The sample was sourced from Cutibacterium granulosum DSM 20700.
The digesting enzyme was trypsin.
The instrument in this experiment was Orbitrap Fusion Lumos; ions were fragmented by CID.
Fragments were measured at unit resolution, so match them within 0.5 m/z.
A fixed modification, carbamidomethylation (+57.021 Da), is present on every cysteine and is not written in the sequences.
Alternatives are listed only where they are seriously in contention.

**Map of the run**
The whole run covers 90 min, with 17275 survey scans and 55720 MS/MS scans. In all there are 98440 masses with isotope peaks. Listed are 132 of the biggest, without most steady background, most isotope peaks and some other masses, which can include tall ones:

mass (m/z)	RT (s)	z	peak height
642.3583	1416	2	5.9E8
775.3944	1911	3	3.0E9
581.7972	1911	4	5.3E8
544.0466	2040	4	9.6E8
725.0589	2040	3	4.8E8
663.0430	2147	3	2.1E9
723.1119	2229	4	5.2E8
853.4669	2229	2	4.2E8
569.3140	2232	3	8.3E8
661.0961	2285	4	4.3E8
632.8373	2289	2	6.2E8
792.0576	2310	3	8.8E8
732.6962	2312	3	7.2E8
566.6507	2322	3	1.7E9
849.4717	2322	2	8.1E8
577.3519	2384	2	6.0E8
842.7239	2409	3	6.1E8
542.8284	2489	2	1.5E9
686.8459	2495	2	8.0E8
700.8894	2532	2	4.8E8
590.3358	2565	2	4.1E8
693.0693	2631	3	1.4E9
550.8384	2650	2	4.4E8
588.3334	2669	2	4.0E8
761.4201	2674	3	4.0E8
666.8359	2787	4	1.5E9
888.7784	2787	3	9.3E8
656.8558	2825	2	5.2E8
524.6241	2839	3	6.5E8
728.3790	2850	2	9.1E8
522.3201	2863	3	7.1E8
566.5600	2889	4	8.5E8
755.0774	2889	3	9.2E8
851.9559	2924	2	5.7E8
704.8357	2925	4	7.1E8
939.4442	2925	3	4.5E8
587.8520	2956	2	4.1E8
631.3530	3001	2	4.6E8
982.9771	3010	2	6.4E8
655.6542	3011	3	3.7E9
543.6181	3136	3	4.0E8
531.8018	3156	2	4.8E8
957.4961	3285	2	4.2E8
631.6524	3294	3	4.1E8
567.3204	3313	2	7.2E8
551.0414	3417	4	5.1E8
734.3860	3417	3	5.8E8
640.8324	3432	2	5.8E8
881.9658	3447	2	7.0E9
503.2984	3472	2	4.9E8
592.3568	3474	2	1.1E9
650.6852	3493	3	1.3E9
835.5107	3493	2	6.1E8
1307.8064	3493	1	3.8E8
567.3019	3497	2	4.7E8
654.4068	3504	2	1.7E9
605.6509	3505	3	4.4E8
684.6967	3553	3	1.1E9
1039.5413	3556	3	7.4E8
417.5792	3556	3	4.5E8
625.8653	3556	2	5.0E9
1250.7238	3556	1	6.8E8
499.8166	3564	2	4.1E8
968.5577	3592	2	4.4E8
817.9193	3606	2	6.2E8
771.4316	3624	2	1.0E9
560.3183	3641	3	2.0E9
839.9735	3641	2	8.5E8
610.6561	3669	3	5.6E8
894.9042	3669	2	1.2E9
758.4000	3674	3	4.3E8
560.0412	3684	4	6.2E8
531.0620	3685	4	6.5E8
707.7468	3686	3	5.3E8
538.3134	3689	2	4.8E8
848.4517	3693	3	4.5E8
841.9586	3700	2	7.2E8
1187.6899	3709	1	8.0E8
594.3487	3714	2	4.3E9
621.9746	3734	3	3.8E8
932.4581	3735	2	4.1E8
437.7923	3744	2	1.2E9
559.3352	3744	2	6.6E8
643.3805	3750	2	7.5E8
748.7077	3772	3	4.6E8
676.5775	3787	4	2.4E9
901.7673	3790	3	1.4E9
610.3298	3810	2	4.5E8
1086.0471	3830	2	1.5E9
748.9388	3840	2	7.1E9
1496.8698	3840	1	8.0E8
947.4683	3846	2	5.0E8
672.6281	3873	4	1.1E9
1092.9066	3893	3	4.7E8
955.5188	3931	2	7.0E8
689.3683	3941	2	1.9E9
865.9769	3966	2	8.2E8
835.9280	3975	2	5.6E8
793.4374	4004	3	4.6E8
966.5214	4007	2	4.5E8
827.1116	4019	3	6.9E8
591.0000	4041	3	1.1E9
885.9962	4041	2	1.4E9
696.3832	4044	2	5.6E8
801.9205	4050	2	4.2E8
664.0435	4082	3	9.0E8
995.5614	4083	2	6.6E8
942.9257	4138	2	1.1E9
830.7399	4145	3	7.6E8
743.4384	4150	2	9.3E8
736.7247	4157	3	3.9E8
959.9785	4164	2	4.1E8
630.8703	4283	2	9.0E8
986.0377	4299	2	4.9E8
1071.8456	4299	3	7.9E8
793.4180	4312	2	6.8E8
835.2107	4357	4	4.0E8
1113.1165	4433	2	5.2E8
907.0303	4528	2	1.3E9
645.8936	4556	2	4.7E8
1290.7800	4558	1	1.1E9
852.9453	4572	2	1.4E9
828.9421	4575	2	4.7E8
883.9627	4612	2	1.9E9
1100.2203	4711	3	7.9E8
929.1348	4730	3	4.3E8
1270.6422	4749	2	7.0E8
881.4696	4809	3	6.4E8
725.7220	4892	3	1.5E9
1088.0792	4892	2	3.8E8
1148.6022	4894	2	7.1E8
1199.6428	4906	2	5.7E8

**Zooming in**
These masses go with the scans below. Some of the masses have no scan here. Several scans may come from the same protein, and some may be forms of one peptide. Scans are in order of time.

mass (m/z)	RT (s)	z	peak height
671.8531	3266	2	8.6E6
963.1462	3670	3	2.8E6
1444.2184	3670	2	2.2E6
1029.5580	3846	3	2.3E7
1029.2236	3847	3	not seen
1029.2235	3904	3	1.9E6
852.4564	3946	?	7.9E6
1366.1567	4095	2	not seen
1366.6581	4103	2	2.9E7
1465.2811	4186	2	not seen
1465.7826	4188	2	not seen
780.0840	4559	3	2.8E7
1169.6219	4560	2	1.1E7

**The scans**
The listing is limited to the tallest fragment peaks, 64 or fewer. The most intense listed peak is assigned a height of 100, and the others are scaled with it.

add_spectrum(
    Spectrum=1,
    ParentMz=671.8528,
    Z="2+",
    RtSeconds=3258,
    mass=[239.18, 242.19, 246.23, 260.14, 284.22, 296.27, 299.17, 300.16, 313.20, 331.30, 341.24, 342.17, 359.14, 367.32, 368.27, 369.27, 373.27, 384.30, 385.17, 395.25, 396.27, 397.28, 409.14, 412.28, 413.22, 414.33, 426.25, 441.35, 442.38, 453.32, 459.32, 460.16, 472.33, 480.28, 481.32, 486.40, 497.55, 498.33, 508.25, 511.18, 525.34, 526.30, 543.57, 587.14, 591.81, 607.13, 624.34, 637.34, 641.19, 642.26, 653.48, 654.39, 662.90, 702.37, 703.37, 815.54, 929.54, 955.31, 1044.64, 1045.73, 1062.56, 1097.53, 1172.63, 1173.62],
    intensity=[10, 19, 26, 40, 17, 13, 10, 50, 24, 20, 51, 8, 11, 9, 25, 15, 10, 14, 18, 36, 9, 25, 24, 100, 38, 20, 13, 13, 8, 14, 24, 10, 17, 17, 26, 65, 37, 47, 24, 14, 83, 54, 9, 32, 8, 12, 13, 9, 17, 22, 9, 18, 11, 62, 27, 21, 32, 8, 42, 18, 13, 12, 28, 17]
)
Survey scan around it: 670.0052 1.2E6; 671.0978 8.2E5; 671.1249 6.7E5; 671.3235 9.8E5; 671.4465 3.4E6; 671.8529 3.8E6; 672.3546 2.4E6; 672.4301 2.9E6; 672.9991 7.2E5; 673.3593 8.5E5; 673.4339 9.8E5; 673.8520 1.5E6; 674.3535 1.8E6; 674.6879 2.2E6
Peak annotations:
y2 246.23
y3 359.14
y4 472.33
y6 702.37
y7 815.54
y8 929.54
y9 1044.64
y11 1172.63
y11(2+) 587.14
b4 299.17
b11 1097.53
y3-H2O 341.24
b6-NH3 511.18
b7-NH3 624.34
parent-H2O(2+) 662.90
y6+i 703.37
y9+i 1045.73
y11+i 1173.62
Ranked matches:
1) AVGADNLDDLIAR | 99%
From: Glycine dehydrogenase (decarboxylating) (gcvP, A0A9X5LVM4)

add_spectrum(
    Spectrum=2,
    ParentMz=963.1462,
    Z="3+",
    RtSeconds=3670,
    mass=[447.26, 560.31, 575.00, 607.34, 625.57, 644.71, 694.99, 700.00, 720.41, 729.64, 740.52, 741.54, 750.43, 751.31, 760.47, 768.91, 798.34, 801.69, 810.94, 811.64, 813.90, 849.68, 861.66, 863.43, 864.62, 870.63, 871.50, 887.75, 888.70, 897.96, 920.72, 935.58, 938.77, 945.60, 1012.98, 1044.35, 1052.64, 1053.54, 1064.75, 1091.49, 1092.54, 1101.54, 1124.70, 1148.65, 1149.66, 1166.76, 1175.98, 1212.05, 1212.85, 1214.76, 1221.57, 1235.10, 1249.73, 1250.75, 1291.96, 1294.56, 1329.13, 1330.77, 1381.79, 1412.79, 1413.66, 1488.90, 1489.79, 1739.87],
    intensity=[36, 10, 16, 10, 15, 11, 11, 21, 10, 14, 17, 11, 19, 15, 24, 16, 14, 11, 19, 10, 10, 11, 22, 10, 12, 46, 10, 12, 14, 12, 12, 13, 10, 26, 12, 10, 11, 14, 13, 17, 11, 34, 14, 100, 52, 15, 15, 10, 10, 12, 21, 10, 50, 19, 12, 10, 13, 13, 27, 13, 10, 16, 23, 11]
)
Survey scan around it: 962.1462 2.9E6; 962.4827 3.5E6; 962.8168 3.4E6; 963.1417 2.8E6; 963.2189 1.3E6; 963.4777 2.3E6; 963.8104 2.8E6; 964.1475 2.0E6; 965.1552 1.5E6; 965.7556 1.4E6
Peak annotations:
y4 447.26
y5 560.31
y7 760.47
y10 1148.65
y10(2+) 575.00
y11 1249.73
y11(2+) 625.57
y12 1412.79
y13(2+) 750.43
b6 740.52
b9 1124.70
b11(2+) 694.99
b14 1739.87
b14(2+) 870.63
b17(2+) 1064.75
b12-H2O(2+) 729.64
b13-H2O(2+) 810.94
b14-H2O(2+) 861.66
b6+i 741.54
y10+i 1149.66
y11+i 1250.75
y12+i 1413.66
Ranked matches:
1) RNILENPTWYTSYTPYQAEISQGR | 90%
From: Glycine dehydrogenase (decarboxylating) (gcvP, A0A9X5LVM4)

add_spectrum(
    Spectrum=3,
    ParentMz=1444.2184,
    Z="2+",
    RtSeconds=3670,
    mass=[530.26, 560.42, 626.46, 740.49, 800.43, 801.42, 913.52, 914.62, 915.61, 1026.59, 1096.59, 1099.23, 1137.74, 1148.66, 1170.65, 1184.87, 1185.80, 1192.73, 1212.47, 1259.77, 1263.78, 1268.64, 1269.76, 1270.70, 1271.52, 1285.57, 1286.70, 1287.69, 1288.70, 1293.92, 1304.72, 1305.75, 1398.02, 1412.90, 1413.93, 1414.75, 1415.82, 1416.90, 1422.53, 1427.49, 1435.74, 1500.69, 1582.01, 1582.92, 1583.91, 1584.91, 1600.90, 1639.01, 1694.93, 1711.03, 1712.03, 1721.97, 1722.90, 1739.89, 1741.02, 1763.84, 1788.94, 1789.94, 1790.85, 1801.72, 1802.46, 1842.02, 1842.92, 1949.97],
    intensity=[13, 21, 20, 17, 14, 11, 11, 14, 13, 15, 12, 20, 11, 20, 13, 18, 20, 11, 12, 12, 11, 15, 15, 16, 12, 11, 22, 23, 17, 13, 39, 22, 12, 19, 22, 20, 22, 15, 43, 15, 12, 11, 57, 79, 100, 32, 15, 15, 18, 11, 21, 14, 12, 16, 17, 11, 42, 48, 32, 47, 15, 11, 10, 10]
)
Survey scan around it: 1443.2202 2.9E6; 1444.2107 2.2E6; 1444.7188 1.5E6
Same neutral mass as scan 2, at another charge and at about the same time. Recurring here: scan 2's b6, b14, y5, y10 and y12.
Peak annotations:
y5 560.42
y10 1148.66
y12 1412.90
y14 1600.90
y15 1763.84
y16 1949.97
b5 626.46
b6 740.49
b10 1287.69
b13 1639.01
b14 1739.89
b10-NH3 1270.70
b14-H2O 1721.97
a9 1096.59
a10 1259.77
b10-NH3+i 1271.52
b10+i 1288.70
b14+i 1741.02
Ranked matches:
1) RNILENPTWYTSYTPYQAEISQGR | 90%
From: Glycine dehydrogenase (decarboxylating) (gcvP, A0A9X5LVM4)

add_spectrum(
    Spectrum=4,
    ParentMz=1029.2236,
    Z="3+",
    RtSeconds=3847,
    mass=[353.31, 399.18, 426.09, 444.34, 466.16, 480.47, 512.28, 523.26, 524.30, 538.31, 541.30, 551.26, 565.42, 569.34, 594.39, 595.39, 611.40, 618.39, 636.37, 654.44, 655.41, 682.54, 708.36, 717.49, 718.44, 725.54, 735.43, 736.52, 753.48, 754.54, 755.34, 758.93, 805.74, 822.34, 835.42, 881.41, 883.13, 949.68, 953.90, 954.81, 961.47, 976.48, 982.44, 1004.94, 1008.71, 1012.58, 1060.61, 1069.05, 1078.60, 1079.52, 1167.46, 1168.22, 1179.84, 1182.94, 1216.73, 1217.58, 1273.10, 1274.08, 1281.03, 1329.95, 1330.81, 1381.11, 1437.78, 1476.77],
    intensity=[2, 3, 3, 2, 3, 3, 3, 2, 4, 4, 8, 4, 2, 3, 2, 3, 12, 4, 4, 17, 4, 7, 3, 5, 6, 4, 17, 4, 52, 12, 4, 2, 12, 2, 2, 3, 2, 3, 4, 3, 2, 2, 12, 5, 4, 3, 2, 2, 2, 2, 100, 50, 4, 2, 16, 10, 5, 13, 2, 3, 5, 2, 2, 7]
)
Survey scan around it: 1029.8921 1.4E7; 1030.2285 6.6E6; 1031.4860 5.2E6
Peak annotations:
y3 444.34
y15(2+) 805.74
y20(2+) 1069.05
y22(2+) 1167.46
y23(2+) 1216.73
y25(2+) 1329.95
b6 541.30
b7 654.44
b8 753.48
b10 949.68
b11 1078.60
b12 1179.84
b15 1476.77
y9-NH3 1012.58
b6-H2O 523.26
b8-H2O 735.43
b7+i 655.41
b8-H2O+i 736.52
b8+i 754.54
Ranked matches:
1) AAPSTILVPVETPSIPPAADEQSVAAELRR | 90%
From: Glycine dehydrogenase (decarboxylating) (gcvP, A0A9X5LVM4)

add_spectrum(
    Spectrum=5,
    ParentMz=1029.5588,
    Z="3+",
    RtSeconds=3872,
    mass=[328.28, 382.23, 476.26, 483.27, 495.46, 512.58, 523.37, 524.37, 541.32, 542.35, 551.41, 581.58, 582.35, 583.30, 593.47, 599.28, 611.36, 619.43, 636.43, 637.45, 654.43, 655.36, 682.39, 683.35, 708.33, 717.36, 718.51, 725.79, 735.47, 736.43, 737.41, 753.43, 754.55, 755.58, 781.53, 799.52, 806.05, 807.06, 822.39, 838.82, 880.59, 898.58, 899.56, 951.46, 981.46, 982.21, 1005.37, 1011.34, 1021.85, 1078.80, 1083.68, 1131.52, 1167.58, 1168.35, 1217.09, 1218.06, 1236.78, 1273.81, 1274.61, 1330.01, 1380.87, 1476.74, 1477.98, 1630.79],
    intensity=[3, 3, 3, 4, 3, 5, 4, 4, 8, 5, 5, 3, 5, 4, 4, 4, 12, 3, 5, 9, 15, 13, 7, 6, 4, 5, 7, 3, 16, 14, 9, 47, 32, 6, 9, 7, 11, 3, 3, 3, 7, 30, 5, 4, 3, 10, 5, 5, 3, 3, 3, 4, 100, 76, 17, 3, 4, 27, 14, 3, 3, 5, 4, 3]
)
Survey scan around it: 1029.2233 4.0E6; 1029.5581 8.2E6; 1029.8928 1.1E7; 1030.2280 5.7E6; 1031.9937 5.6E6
Peak annotations:
y15(2+) 806.05
y19(2+) 1005.37
y22(2+) 1167.58
y23(2+) 1217.09
y24(2+) 1273.81
y26(2+) 1380.87
y28(3+) 982.21
b6 541.32
b7 654.43
b8 753.43
b11 1078.80
b15 1476.74
b6-H2O 523.37
b7-H2O 636.43
b8-H2O 735.47
Ranked matches:
1) AAPSTILVPVETPSIPPAADEQ[+0.9840]SVAAELRR | 35%
From: Glycine dehydrogenase (decarboxylating) (gcvP, A0A9X5LVM4), if the peptide is right

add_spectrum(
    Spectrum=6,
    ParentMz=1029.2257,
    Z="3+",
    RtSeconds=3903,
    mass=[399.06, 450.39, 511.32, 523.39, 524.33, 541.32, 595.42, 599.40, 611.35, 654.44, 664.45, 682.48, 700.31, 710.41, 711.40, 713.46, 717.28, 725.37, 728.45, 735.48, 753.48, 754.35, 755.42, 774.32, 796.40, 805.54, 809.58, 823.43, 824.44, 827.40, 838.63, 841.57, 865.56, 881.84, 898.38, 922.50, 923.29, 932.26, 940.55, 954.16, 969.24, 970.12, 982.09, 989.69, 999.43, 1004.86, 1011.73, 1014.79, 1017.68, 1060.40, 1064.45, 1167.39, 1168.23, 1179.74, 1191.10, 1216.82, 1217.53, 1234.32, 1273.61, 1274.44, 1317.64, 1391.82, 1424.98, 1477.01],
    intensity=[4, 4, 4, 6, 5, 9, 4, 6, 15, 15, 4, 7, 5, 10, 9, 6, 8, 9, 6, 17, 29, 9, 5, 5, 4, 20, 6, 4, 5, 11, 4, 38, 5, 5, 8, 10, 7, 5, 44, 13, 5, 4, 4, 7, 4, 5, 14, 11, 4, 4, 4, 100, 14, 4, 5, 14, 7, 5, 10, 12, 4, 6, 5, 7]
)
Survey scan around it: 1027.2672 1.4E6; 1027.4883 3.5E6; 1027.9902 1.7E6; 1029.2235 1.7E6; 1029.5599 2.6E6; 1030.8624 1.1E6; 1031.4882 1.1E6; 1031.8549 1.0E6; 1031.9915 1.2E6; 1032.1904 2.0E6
The same precursor as scan 4. Shared peaks include that scan's b6, b7, b8, b12, b15, y15(2+), y22(2+) and y23(2+).
Peak annotations:
y11 1273.61
y15(2+) 805.54
y18(2+) 954.16
y22(2+) 1167.39
y23(2+) 1216.82
b6 541.32
b7 654.44
b8 753.48
b12 1179.74
b15 1477.01
y9-H2O 1011.73
b6-H2O 523.39
b8-H2O 735.48
b17-H2O(2+) or b17-NH3(2+) 827.40
b8+i 754.35
Ranked matches:
1) AAPSTILVPVETPSIPPAADEQSVAAELRR | 60%
From: Glycine dehydrogenase (decarboxylating) (gcvP, A0A9X5LVM4), if the peptide is right

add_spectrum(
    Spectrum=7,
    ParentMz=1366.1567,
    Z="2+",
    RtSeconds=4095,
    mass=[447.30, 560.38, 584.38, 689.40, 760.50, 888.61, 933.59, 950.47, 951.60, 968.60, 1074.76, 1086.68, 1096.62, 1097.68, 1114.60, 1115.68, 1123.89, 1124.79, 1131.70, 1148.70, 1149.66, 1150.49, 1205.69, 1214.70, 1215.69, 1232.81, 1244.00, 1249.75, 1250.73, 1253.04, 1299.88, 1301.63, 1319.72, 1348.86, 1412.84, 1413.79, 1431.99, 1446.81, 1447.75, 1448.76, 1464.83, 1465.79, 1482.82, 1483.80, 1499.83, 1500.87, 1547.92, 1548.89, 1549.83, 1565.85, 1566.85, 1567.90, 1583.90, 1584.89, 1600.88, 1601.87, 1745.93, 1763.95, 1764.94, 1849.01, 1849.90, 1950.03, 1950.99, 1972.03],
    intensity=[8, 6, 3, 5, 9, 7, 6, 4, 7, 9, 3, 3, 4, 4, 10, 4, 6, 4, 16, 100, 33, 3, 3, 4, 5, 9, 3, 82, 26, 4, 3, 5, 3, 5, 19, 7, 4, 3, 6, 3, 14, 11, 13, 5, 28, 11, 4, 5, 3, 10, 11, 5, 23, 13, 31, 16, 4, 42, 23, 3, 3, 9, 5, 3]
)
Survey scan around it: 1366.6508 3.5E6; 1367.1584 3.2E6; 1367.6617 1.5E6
Compared with scan 2, this peptide measures about 156.12 Da lighter. The peaks in common include scan 2's y4, y5, y7, y10, y11 and y12. Shifted by that mass: scan 2's b6 to 584.38 (b5 here), b9 to 968.60 (b8 here), b14 to 1583.90 (b13 here).
Peak annotations:
y4 447.30
y5 560.38
y6 689.40
y7 760.50
y8 888.61
y10 1148.70
y11 1249.75
y12 1412.84
y13 1499.83
y14 1600.88
y15 1763.95
y16 1950.03
y18(2+) 1074.76
b5 584.38
b8 968.60
b9 1131.70
b10 1232.81
b11 1319.72
b12 1482.82
b13 1583.90
b16 1972.03
y15-H2O 1745.93
b8-H2O 950.47
b8-NH3 951.60
b9-NH3 1114.60
b10-H2O 1214.70
b10-NH3 1215.69
b11-H2O 1301.63
b12-H2O 1464.83
b13-H2O 1565.85
b13-NH3 1566.85
b9-NH3+i 1115.68
y10+i 1149.66
y11+i 1250.73
y12+i 1413.79
b12+i 1483.80
y13+i 1500.87
b13-NH3+i 1567.90
b13+i 1584.89
y14+i 1601.87
y15+i 1764.94
y16+i 1950.99
Ranked matches:
1) NILENPTWYTSYTPYQAEISQGR | 99%
From: Glycine dehydrogenase (decarboxylating) (gcvP, A0A9X5LVM4)

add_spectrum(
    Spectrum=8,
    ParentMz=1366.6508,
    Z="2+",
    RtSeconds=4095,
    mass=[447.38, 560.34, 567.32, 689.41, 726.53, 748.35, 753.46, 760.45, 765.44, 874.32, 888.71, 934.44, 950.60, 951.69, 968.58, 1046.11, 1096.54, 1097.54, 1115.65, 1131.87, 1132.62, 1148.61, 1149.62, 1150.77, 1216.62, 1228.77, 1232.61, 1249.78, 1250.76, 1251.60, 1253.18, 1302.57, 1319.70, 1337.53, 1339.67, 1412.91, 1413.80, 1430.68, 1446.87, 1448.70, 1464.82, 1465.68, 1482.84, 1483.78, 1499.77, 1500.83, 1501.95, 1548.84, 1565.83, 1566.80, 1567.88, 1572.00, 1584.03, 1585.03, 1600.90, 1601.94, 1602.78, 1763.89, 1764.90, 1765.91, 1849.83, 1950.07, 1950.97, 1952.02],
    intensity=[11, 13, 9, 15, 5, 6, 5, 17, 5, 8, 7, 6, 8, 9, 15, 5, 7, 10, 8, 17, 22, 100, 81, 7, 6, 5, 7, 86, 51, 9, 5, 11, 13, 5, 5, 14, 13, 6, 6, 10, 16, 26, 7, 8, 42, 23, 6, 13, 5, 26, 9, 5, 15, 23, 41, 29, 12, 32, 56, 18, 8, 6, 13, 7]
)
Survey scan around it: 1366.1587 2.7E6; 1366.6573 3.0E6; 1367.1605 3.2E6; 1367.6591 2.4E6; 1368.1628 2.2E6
Compared with scan 7, the neutral mass is about 0.99 Da heavier. Shared peaks include that scan's b8, b11, y4, y5, y6 and y7.
Peak annotations:
y4 447.38
y5 560.34
y6 689.41
y7 760.45
y12 1413.80
y13 1500.83
y15 1764.90
y16 1950.97
y21(2+) 1253.18
b8 968.58
b11 1319.70
y13-NH3 1483.78
b5-NH3 567.32
b7-NH3 765.44
b8-H2O 950.60
b8-NH3 951.69
b12-H2O 1464.82
b12-NH3 1465.68
b13-H2O 1565.83
b13-NH3 1566.80
y13+i 1501.95
b13-NH3+i 1567.88
y15+i 1765.91
y16+i 1952.02
Ranked matches:
1) NILENPTWYTSYTPYQ[+0.9840]AEISQGR | 50%
2) NILEN[+0.9840]PTWYTSYTPYQAEISQGR | 10%
From: Glycine dehydrogenase (decarboxylating) (gcvP, A0A9X5LVM4), if the peptide is right

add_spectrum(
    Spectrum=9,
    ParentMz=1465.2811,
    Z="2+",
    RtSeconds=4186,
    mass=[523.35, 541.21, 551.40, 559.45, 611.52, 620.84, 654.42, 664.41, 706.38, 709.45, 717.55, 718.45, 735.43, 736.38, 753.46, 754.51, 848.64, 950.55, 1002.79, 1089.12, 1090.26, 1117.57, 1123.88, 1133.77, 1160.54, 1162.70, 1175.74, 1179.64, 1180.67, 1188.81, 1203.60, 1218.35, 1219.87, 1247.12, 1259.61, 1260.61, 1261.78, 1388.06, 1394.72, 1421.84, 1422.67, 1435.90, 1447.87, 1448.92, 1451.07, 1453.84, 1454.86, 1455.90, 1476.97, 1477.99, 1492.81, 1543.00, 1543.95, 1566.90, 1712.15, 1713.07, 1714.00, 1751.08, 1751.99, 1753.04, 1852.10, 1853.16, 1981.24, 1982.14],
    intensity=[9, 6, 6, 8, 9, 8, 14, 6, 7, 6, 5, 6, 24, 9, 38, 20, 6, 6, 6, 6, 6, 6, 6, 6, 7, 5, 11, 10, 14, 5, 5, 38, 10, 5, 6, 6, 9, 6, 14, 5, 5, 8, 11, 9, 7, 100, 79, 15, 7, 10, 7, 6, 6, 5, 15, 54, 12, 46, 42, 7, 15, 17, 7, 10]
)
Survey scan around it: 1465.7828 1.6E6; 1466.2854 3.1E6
Compared with scan 4, this peptide measures about 156.10 Da lighter. The peaks in common include that scan's b6, b7, b8, b12 and b15. Shifted by that mass, divided by the ion's charge: that scan's y22(2+) to 1089.12 (y21(2+) here).
Peak annotations:
y5 559.45
y9 1002.79
y10 1117.57
y11 1188.81
y12 1259.61
y14 1453.84
y15 1566.90
y17 1751.08
y18 1852.10
y19 1981.24
y21(2+) 1089.12
y27(2+) 1394.72
b6 541.21
b7 654.42
b8 753.46
b12 1179.64
b15 1476.97
y14-H2O 1435.90
y14-H2O(2+) 718.45
b6-H2O 523.35
b8-H2O 735.43
b12-NH3 1162.70
b8-H2O+i 736.38
b8+i 754.51
y12+i 1260.61
y14+i 1454.86
y17+i 1751.99
y18+i 1853.16
y19+i 1982.14
Ranked matches:
1) AAPSTILVPVETPSIPPAADEQSVAAELR | 99%
From: Glycine dehydrogenase (decarboxylating) (gcvP, A0A9X5LVM4)

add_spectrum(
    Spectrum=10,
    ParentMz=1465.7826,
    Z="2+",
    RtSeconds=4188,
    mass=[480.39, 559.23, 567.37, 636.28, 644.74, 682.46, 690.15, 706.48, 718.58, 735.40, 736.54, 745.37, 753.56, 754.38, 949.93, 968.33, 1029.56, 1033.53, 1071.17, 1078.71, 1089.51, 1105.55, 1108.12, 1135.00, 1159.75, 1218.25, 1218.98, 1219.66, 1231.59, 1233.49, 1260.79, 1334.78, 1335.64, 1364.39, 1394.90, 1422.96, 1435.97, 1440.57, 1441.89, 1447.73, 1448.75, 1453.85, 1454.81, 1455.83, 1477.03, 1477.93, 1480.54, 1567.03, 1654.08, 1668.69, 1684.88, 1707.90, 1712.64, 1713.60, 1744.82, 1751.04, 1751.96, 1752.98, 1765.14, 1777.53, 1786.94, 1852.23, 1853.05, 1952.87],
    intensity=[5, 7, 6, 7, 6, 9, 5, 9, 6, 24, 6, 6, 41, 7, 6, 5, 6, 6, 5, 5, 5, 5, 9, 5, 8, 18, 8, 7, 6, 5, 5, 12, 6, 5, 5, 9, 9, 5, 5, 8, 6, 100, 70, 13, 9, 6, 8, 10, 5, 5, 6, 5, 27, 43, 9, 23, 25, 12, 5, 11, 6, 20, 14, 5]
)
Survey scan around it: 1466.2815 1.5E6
Peak annotations:
y14 1453.85
y15 1567.03
y17 1751.04
y18 1852.23
b8 753.56
b11 1078.71
b15 1477.03
y14-H2O(2+) 718.58
b8+i 754.38
y14+i 1454.81
b15+i 1477.93
y17+i 1751.96
y18+i 1853.05
Ranked matches:
1) AAPSTILVPVETPSIPPAADEQSVAAELR via the M+1 peak | 85%
2) AAPSTILVPVETPSIPPAADEQ[+0.9840]SVAAELR | 5%
From: Glycine dehydrogenase (decarboxylating) (gcvP, A0A9X5LVM4)

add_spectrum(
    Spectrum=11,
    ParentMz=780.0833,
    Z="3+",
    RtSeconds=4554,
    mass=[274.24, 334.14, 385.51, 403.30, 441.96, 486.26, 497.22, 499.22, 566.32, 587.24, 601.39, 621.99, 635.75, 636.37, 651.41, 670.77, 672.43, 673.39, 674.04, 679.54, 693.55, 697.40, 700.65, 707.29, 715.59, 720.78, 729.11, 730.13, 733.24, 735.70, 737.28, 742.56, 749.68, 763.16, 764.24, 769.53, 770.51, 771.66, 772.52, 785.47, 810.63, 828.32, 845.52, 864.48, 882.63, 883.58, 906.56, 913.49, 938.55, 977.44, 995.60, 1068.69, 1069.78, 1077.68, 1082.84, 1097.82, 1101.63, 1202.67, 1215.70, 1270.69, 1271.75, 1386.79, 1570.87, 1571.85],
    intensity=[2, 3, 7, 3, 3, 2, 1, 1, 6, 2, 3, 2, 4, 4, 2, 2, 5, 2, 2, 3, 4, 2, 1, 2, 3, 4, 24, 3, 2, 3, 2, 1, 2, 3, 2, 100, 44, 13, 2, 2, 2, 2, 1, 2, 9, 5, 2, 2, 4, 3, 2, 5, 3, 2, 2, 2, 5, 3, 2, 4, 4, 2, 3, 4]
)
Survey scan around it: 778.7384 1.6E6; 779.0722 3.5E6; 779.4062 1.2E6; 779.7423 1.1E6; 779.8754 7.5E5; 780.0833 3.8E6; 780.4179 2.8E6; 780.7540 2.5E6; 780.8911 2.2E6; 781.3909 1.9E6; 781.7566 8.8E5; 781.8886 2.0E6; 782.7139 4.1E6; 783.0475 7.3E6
Peak annotations:
y14 1570.87
y20(2+) 1077.68
b10 938.55
b15(2+) 735.70
y20-H2O(2+) 1068.69
b7-H2O 693.55
y14+i 1571.85
Ranked matches:
1) LADALRAGGLDITTTAFFDTIR | 90%
From: a variant or close relative of Glycine dehydrogenase (decarboxylating) (gcvP, A0A9X5LVM4)

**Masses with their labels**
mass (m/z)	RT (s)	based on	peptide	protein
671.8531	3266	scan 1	AVGADNLDDLIAR	gcvP
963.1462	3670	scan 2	RNILENPTWYTSYTPYQAEISQGR	gcvP
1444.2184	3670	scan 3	RNILENPTWYTSYTPYQAEISQGR	gcvP
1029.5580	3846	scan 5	AAPSTILVPVETPSIPPAADEQ[+0.9840]SVAAELRR (only a guess)	gcvP, if the peptide is right
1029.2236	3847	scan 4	AAPSTILVPVETPSIPPAADEQSVAAELRR	gcvP
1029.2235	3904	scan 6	AAPSTILVPVETPSIPPAADEQSVAAELRR (uncertain)	gcvP, if the peptide is right
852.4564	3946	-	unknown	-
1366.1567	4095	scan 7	NILENPTWYTSYTPYQAEISQGR	gcvP
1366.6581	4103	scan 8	NILENPTWYTSYTPYQ[+0.9840]AEISQGR (uncertain)	gcvP, if the peptide is right
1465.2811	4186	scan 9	AAPSTILVPVETPSIPPAADEQSVAAELR	gcvP
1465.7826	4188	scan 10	AAPSTILVPVETPSIPPAADEQSVAAELR via the M+1 peak	gcvP
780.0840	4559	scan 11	LADALRAGGLDITTTAFFDTIR	a variant or close relative of gcvP
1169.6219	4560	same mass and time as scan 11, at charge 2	LADALRAGGLDITTTAFFDTIR	a variant or close relative of gcvP

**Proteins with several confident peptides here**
- Scans 1, 2, 3, 4, 7, 9, 10 and 11: 6 peptides of Glycine dehydrogenase (decarboxylating) (gcvP, A0A9X5LVM4) or of its close relatives. Scans 5, 6 and 8 may belong here too.